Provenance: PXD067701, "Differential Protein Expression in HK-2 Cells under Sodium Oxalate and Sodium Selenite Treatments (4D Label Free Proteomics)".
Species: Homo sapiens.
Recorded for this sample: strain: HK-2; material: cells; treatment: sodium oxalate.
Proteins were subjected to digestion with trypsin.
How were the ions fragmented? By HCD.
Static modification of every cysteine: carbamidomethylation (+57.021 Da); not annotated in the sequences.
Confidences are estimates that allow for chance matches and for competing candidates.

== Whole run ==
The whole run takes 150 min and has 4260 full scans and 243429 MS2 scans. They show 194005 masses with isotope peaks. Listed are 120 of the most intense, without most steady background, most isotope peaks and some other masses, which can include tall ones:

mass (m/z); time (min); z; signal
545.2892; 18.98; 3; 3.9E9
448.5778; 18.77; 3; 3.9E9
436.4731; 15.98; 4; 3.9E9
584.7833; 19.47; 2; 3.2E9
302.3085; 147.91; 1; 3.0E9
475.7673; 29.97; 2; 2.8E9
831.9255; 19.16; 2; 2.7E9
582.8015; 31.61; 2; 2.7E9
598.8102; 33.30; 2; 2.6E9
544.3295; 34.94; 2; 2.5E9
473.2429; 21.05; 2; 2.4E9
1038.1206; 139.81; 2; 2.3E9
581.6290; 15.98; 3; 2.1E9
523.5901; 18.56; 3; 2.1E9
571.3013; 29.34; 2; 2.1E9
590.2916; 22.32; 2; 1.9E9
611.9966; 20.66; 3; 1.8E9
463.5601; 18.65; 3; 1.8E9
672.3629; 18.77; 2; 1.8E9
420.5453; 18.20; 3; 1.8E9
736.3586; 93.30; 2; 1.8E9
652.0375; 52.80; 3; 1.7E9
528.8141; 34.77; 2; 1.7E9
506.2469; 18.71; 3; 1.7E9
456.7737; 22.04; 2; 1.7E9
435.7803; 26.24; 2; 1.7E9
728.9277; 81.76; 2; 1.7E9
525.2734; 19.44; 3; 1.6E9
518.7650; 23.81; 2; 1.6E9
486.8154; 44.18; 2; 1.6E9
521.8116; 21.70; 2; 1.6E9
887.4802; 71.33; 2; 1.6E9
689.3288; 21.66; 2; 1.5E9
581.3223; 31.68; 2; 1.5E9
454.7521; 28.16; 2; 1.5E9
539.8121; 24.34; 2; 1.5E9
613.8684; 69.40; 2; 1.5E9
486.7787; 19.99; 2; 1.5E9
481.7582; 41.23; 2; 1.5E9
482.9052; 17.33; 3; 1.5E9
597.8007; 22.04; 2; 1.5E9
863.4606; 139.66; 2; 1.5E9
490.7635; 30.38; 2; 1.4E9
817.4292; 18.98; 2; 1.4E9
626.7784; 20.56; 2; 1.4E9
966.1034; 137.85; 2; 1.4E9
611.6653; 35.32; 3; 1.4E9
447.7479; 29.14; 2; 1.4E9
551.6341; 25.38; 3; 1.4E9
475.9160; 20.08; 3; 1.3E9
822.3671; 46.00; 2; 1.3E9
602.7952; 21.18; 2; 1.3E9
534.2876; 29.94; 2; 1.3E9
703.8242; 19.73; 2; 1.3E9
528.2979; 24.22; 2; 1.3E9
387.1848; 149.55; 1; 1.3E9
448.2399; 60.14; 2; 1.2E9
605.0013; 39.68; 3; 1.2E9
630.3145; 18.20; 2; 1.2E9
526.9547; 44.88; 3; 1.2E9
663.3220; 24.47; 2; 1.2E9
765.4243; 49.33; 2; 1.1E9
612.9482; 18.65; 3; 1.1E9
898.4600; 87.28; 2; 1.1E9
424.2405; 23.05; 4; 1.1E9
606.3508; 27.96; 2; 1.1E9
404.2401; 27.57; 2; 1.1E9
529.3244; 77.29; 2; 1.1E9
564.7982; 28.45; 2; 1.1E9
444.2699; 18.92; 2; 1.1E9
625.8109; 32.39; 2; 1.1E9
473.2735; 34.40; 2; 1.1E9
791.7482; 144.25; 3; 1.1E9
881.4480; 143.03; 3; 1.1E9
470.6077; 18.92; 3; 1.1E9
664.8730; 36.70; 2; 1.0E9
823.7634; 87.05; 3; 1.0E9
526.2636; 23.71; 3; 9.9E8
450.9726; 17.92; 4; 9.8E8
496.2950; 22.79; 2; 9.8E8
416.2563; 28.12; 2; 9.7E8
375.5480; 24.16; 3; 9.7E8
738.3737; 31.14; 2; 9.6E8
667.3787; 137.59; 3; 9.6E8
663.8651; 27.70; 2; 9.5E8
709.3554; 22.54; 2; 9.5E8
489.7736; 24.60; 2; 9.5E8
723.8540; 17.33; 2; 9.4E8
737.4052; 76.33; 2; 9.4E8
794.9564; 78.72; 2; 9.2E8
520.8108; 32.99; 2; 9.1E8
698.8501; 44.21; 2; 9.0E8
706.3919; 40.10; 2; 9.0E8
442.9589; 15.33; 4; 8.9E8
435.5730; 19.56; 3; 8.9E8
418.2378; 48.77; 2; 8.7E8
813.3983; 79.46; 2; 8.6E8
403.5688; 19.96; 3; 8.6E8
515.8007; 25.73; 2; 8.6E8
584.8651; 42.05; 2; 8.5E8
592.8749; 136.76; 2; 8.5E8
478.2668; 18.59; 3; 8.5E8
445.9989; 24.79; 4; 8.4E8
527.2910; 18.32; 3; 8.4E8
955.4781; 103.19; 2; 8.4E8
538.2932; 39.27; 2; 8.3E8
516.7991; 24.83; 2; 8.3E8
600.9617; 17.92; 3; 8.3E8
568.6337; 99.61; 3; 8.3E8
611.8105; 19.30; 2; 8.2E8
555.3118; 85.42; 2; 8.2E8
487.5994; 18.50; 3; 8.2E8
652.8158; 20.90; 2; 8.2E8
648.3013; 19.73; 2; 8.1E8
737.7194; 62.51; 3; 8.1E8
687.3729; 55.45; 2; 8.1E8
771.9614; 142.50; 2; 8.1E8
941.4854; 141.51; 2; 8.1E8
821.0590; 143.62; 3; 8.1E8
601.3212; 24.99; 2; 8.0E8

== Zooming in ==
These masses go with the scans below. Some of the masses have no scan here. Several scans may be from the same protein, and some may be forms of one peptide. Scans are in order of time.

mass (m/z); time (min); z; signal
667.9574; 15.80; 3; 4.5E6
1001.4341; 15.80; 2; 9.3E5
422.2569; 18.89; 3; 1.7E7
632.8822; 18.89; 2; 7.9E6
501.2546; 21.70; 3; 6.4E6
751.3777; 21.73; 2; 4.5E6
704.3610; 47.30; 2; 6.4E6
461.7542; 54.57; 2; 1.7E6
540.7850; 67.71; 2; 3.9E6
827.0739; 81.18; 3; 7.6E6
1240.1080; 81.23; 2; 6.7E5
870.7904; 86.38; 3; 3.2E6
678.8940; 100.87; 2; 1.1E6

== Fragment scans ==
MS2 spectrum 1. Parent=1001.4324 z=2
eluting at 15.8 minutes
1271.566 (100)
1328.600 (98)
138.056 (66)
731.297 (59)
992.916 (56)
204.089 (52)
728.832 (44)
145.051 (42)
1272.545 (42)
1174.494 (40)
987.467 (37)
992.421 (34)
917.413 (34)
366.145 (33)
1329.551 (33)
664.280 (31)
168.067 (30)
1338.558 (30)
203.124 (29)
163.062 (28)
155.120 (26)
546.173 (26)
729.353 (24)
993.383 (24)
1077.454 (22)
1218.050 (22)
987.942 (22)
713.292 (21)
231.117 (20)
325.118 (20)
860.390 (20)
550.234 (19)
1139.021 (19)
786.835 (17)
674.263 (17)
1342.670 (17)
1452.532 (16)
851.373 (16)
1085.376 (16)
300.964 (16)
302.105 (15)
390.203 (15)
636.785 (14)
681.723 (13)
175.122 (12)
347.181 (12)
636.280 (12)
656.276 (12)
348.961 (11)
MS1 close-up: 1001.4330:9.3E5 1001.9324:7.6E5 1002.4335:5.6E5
Ions assigned:
ion	m/z
y3 +NEK	390.203
y4 +C	550.234
y5 +N	664.280
y7 +PV	860.390
y8 +G	917.413
y9 +C	1077.454
y10 +P	1174.494
y11 +P	1271.566
y11^2	636.280
y13^2 +KG	728.832
b5	546.173
b6 +K	674.263
b7 +G	731.297
b13	1338.558
y12-NH3^2	656.276
prec-H2O^2	992.421
prec-NH3^2	992.916
y11^2+i	636.785
Leading candidate: GEDEDKGPPCGPVNCNEK
Match probability: 99%
Lower-ranked matches: none close

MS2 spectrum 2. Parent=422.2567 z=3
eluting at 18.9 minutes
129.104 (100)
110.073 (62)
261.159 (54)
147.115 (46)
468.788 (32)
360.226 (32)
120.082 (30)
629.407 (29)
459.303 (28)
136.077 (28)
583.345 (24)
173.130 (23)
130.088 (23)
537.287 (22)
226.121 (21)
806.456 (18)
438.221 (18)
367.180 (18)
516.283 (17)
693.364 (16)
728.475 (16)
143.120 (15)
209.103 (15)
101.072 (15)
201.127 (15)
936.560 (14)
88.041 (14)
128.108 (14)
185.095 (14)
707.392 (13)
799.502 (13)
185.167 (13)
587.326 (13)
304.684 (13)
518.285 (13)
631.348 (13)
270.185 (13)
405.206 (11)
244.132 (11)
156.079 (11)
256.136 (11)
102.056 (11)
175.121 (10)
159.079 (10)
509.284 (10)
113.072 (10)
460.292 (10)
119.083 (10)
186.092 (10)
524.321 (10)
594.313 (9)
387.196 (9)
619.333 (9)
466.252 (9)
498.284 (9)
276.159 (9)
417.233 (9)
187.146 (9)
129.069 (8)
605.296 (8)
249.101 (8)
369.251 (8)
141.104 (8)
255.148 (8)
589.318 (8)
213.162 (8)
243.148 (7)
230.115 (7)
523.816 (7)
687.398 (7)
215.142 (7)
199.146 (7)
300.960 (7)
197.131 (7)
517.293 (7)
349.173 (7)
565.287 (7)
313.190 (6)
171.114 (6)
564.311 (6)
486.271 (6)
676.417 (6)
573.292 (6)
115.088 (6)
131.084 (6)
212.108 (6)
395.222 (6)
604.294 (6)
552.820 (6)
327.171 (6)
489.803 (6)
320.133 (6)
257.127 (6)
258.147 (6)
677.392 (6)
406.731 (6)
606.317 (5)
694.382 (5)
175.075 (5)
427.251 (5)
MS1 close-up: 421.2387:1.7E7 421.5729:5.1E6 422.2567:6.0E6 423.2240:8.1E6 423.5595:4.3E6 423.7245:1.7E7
Ions assigned:
ion	m/z
y1 +K	147.115
y2 +N	261.159
y2^2	131.084
y3 +V	360.226
y4 +V	459.303
y6 +GI	629.407
y7 +V	728.475
y8 +A	799.502
y9 +H	936.560
y9^2	468.788
y11^2 +TQ	583.345
b2 +VT	201.127
b4 +QH	466.252
b5 +A	537.287
b7 +VG	693.364
b8 +I	806.456
y1-H2O	129.104
y1-NH3	130.088
y2-H2O	243.148
y2-NH3	244.132
b6-NH3	619.333
b8-NH3^2	395.222
a2	173.130
int VGI	270.185
int VVN	313.190
int TQH	367.180
imm Q	101.072
imm H	110.073
Leading candidate: VTQHAVGIVVNK
Match probability: 99%
Lower-ranked matches: none close

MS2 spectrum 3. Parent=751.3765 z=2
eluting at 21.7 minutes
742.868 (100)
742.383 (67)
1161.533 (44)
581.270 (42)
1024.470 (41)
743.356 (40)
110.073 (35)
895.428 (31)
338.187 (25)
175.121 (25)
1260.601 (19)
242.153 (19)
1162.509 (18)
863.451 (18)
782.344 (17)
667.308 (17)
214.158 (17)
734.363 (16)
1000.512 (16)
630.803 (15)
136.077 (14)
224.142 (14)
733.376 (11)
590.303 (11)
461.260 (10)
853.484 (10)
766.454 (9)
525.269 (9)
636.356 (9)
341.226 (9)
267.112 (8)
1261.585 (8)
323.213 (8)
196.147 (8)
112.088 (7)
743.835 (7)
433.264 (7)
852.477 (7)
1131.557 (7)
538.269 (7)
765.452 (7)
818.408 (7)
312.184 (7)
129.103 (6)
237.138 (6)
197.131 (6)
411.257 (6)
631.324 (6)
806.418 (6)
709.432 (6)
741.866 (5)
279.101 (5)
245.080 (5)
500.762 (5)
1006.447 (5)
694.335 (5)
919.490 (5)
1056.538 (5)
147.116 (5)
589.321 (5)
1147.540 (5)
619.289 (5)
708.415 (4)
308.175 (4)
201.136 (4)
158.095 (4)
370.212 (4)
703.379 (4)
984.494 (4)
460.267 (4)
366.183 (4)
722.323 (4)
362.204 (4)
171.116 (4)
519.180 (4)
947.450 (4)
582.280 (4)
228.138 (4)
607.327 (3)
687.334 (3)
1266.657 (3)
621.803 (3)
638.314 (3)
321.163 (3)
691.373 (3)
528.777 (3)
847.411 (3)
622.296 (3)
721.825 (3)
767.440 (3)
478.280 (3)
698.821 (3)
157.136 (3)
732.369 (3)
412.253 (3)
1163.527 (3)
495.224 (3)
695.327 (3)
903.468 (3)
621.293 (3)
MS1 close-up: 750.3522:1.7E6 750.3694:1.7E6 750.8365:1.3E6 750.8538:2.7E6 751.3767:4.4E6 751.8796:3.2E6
Ions assigned:
ion	m/z
y1 +R	175.121
y2 +Y	338.187
y4 +AE	538.269
y5 +E	667.308
y6 +D	782.344
y7 +L	895.428
y8 +E	1024.470
y9 +H	1161.533
y9^2	581.270
y10 +V	1260.601
y10^2	630.803
b2 +QL	242.153
b3 +V	341.226
b4 +H	478.280
b5 +E	607.327
y1-NH3	158.095
y2-NH3	321.163
y10-H2O^2	621.803
y10-NH3^2	622.296
b2-H2O	224.142
b3-H2O	323.213
b4-NH3	461.260
b5-H2O	589.321
b5-NH3	590.303
b7-NH3	818.408
b8-NH3	947.450
b10-NH3	1147.540
a2	214.158
prec-NH3^2	742.868
int VH	237.138
int DE	245.080
int HE	267.112
int VHE	366.183
int HELD	495.224
imm H	110.073
imm R-NH3	112.088
imm Y	136.077
Leading candidate: QLVHELDEAEYR
Match probability: 99%
Lower-ranked matches: none close

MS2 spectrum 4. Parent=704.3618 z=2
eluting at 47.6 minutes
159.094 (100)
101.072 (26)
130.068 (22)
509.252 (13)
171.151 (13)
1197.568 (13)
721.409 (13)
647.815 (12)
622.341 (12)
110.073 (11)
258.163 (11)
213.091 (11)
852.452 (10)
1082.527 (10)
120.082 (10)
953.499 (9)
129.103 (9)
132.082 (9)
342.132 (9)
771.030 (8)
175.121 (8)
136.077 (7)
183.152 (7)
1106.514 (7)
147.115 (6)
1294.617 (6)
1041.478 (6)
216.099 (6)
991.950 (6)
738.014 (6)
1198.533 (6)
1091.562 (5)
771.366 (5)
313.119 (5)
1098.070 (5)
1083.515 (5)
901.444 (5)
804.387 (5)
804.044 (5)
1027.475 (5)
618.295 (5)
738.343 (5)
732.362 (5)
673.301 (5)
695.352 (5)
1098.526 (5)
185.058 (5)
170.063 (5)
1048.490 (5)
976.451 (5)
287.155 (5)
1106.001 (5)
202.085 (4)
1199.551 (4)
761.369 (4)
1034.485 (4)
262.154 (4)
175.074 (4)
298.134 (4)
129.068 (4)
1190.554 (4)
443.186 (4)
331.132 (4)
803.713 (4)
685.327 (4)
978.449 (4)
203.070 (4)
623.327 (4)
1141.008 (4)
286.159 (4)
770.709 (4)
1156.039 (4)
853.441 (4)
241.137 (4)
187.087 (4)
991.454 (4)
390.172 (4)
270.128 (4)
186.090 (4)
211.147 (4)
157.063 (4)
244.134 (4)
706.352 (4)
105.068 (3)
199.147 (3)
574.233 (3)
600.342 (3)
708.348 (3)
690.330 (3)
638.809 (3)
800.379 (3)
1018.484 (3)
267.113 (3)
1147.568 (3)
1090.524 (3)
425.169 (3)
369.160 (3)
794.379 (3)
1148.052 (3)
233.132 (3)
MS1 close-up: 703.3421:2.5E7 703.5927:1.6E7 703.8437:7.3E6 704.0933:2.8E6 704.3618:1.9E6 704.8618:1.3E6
Ions assigned:
ion	m/z
y1 +R	175.121
y4 +GNY	509.252
y5 +I	622.341
y6 +V	721.409
y7 +M	852.452
y8 +T	953.499
y10 +DE	1197.568
y11 +P	1294.617
y11^2	647.815
b2 +IP	211.147
y11-H2O^2	638.809
a2	183.152
prec-H2O^2	695.352
imm Y	136.077
Leading candidate: IPDETMVIGNYR
Match probability: 99%
Lower-ranked matches: none close

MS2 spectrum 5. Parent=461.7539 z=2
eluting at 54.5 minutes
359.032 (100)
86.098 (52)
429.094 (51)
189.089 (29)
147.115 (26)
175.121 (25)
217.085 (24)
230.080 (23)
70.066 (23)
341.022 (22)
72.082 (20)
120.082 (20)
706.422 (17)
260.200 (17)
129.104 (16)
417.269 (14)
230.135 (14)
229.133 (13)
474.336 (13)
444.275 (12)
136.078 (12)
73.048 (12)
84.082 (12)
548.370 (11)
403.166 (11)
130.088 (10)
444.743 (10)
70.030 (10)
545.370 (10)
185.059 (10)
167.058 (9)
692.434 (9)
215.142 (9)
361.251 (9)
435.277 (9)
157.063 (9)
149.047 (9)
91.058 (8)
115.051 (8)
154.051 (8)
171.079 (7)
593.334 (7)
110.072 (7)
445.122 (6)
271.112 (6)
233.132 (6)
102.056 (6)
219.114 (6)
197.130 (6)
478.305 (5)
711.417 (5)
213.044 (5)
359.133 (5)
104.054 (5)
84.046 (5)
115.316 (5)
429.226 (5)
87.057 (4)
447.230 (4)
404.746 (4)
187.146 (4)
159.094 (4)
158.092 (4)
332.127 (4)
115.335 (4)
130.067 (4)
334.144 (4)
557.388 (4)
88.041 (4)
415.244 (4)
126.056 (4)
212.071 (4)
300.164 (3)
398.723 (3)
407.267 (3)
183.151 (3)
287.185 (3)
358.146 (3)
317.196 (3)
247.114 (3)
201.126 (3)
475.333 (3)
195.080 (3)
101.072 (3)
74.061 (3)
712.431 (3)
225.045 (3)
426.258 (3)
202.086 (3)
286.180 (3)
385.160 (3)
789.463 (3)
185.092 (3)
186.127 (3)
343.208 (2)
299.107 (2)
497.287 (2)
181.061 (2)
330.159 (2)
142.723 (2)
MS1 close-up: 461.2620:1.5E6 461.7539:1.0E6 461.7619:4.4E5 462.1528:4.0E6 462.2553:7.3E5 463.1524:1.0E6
Ions assigned:
ion	m/z
y1 +K	147.115
y2 +L	260.200
y3 +F	407.267
y4 +A	478.305
y5 +D	593.334
y6 +L	706.422
b2 +SE	217.085
y1-H2O	129.104
y1-NH3	130.088
a2	189.089
int DAF	334.144
int LDAF	447.230
imm E-H2O	84.046
imm K-NH3	84.082
imm L/I	86.098
imm D	88.041
imm E	102.056
imm F	120.082
Leading candidate: SELDAFLK
Match probability: 95%
Lower-ranked matches: none close

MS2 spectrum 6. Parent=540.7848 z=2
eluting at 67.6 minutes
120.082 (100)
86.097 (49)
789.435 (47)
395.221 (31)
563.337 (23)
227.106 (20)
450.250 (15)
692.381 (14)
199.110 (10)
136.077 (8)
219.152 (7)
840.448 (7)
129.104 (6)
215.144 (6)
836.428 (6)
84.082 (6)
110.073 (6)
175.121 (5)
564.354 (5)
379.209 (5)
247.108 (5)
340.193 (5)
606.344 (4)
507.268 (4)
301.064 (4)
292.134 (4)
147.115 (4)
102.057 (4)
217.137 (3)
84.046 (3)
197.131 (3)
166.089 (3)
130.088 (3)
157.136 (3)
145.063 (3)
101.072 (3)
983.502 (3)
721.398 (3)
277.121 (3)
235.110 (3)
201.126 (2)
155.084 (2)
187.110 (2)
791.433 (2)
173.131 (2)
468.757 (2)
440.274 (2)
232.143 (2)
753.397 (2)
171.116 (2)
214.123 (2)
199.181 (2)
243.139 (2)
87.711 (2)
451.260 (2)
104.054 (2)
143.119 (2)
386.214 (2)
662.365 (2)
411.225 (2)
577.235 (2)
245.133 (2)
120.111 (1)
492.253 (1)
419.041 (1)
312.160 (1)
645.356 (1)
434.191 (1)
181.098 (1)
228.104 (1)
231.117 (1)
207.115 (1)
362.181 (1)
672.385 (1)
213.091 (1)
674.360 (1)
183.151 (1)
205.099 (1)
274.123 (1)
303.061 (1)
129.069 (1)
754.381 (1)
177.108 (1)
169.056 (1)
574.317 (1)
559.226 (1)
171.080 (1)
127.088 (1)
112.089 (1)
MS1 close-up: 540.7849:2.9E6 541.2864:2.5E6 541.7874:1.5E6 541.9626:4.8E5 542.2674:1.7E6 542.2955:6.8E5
Ions assigned:
ion	m/z
y1 +R	175.121
y2 +G	232.143
y3 +F	379.209
y4 +A	450.250
y5 +I	563.337
y6 +E	692.381
y7 +P	789.435
y7^2	395.221
y8^2 +F	468.757
b2 +SG	145.063
b3 +F	292.134
y7-H2O^2	386.214
b3-H2O	274.123
int PE-CO	199.110
int GF	205.099
int FP-CO	217.137
int PE	227.106
int FP	245.133
int PEI	340.193
imm E-H2O	84.046
imm L/I	86.097
imm E	102.057
imm R-NH3	112.089
imm F	120.082
Leading candidate: SGFPEIAFGR
Match probability: 99%
Lower-ranked matches: none close

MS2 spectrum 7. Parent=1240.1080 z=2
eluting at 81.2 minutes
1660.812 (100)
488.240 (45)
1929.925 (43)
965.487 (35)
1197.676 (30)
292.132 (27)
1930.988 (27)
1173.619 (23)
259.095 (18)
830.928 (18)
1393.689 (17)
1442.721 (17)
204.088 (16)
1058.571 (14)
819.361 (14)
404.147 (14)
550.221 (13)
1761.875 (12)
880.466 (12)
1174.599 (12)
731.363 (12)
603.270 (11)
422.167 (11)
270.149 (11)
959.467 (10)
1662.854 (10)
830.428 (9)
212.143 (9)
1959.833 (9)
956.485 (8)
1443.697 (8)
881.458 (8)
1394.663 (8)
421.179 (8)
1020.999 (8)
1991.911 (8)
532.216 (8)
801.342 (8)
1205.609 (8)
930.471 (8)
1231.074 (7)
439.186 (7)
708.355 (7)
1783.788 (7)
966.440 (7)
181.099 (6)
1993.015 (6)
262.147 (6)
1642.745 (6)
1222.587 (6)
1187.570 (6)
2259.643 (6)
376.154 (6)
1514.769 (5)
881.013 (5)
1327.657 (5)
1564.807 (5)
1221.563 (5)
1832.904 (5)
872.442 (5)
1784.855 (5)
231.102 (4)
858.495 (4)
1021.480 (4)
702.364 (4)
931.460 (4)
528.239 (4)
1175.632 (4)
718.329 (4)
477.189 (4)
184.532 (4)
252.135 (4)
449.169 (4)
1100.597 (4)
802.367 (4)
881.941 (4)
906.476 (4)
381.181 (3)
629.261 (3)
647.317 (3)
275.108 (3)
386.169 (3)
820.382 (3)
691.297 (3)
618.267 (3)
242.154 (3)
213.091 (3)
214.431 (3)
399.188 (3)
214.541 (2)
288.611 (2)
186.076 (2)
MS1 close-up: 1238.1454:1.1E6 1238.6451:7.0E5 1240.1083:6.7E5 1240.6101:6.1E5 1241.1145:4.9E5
Ions assigned:
ion	m/z
y4	488.240
y5 +D	603.270
y6 +K	731.363
y7 +V	830.428
y8 +E	959.467
y10 +FV	1205.609
y12 +GM	1393.689
y15 +PGL	1660.812
y15^2	830.928
y16 +T	1761.875
y17 +A	1832.904
y18 +P	1929.925
y18^2	965.487
b2 +EE	259.095
b4 +YQ	550.221
b7 +PAT	819.361
b18	1991.911
y16-H2O^2	872.442
y18-H2O^2	956.485
y19-NH3^2	1020.999
b3-H2O	404.147
b5-H2O	629.261
b7-H2O	801.342
a2	231.102
prec-H2O^2	1231.074
int YQ	292.132
Leading candidate: EEYQPATPGLGMFVEVKDPEDK
Match probability: 99%
Lower-ranked matches: none close

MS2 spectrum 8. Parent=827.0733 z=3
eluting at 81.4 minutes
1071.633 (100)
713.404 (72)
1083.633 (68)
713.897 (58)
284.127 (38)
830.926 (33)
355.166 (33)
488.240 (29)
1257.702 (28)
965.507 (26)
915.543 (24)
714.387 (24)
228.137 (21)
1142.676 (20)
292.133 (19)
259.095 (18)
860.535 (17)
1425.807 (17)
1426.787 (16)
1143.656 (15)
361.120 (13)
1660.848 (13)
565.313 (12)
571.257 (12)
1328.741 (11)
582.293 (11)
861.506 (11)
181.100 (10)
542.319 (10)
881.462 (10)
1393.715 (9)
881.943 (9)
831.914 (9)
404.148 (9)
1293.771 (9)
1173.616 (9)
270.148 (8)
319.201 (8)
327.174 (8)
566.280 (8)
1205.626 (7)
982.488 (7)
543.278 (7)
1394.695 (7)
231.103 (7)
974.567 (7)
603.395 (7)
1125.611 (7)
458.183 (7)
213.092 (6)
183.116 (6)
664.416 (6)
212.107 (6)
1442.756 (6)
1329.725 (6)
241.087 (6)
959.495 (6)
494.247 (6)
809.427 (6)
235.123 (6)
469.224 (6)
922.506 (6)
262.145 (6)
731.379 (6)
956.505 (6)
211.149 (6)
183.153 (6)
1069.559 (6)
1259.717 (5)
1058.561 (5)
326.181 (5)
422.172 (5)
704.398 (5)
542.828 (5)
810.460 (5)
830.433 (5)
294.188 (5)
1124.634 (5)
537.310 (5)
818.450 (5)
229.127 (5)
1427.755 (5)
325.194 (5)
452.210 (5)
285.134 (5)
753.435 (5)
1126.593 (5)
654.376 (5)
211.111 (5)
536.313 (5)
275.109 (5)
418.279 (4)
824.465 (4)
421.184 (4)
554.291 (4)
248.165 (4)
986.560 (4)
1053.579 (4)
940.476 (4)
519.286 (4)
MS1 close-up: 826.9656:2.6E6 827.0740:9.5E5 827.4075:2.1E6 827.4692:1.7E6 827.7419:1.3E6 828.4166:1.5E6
The same neutral mass as scan 7, at another charge and at about the same time. The peaks in common include that scan's b2, y4, y7, y10, y15^2 and y18^2.
Ions assigned:
ion	m/z
y2 +DK	262.145
y4 +PE	488.240
y7 +VKD	830.433
y9 +VE	1058.561
y10 +F	1205.626
y15	1660.848
y15^2	830.926
y16^2 +T	881.462
y18^2 +PA	965.507
b2 +EE	259.095
y18-H2O^2	956.505
b2-H2O	241.087
b3-H2O	404.148
a2	231.103
Leading candidate: EEYQPATPGLGMFVEVKDPEDK
Match probability: 90%
Lower-ranked matches: none close
Further peaks fit a co-eluting peptide: LNPADAPNPVVFVATK, 2+, precursor 826.97. Ions: b2 228.137, y2 248.165, y3 319.201, b6 582.293, y8 860.535, y10 1071.633, y11 1142.676, y12 1257.702, y13 1328.741

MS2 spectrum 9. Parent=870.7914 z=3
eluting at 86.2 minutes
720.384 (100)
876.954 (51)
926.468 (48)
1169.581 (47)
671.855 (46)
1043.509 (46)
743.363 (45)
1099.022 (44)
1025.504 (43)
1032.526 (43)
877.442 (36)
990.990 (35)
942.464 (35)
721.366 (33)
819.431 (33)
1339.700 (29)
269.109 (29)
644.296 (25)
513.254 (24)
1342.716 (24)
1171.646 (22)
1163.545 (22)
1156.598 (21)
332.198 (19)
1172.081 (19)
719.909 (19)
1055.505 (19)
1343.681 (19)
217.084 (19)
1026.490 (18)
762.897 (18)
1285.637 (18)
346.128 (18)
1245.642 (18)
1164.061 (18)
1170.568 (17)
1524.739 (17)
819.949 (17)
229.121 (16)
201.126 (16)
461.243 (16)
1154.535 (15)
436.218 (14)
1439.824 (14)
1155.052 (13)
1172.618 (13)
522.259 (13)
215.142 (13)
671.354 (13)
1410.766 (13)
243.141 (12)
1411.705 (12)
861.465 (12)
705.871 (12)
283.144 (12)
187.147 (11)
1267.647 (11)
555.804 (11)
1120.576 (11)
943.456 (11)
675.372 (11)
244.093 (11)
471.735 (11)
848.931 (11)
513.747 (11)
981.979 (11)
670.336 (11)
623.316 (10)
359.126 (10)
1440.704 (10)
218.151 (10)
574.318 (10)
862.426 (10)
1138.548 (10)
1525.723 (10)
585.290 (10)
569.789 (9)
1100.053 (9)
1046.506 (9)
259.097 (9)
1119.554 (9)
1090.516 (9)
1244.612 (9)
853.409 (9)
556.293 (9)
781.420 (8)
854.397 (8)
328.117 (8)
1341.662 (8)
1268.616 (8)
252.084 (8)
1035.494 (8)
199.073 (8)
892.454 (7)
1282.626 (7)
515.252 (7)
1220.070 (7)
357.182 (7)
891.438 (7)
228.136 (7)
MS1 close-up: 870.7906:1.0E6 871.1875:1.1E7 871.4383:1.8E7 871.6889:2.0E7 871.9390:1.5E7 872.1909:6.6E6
Ions assigned: -
Leading candidate: no reliable match

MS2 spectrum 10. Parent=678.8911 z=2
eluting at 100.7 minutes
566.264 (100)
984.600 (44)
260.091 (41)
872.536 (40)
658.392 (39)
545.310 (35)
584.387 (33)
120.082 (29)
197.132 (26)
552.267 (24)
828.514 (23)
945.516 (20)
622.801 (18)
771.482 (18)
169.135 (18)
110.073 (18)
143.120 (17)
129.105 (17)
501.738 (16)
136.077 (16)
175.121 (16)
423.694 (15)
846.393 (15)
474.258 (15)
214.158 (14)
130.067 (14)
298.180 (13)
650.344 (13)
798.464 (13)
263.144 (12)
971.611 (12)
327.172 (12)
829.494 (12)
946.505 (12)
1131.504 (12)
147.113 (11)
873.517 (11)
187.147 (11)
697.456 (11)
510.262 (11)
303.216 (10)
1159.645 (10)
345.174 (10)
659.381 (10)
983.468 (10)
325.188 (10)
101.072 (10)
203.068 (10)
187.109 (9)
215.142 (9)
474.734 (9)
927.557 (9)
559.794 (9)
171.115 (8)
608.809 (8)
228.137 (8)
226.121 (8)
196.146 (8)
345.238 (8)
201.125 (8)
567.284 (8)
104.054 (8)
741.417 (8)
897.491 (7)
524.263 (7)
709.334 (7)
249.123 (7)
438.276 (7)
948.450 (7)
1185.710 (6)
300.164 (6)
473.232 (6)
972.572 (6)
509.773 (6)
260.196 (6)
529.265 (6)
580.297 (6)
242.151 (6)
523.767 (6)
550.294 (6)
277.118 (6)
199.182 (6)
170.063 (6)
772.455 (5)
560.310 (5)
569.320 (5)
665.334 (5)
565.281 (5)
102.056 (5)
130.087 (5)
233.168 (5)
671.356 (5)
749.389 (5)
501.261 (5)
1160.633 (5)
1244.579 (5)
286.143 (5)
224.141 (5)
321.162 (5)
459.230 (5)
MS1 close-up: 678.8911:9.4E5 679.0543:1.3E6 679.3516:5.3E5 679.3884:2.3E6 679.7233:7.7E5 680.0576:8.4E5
Ions assigned:
ion	m/z
y1 +K	147.113
y2 +L	260.196
y5 +PQV	584.387
y6 +L	697.456
y7 +M	828.514
y8 +V	927.557
y9 +G	984.600
b2 +SD	203.068
b3 +G	260.091
b6 +IGV	529.265
y1-H2O	129.105
y1-NH3	130.087
imm Q	101.072
imm M	104.054
Leading candidate: SDGIGVMLPQVLK
Match probability: 99%
Lower-ranked matches: none close

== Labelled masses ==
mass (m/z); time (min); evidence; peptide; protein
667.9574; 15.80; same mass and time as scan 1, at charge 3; GEDEDKGPPCGPVNCNEK; PSME1
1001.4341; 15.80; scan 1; GEDEDKGPPCGPVNCNEK; PSME1
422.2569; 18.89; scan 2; VTQHAVGIVVNK; RPL21
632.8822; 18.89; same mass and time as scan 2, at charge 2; VTQHAVGIVVNK; RPL21
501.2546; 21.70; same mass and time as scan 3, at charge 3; QLVHELDEAEYR; PSME1
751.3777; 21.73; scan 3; QLVHELDEAEYR; PSME1
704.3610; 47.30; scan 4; IPDETMVIGNYR; TMED9 (or a close relative)
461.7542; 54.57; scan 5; SELDAFLK; PSME1
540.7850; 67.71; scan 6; SGFPEIAFGR; MSH6
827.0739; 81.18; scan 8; EEYQPATPGLGMFVEVKDPEDK; TMED9
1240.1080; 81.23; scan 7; EEYQPATPGLGMFVEVKDPEDK; TMED9
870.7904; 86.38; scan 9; unassigned; -
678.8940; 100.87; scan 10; SDGIGVMLPQVLK; MSH6

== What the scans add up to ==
- Scans 1, 3 and 5: 3 peptides of Proteasome activator complex subunit 1 (PSME1, Q06323). These scans cover residues 38-45, 92-109 and 199-210 of its 249 residues.
- Scans 4, 7 and 8: 2 peptides of Transmembrane emp24 domain-containing protein 9 (TMED9, Q9BVK6). These scans cover residues 54-65 and 74-95 of its 235 residues. 1 of the peptides could also come from a close relative.
- Scans 6 and 10: 2 peptides of DNA mismatch repair protein Msh6 (MSH6, P52701). These scans cover residues 459-468 and 648-660 of its 1360 residues.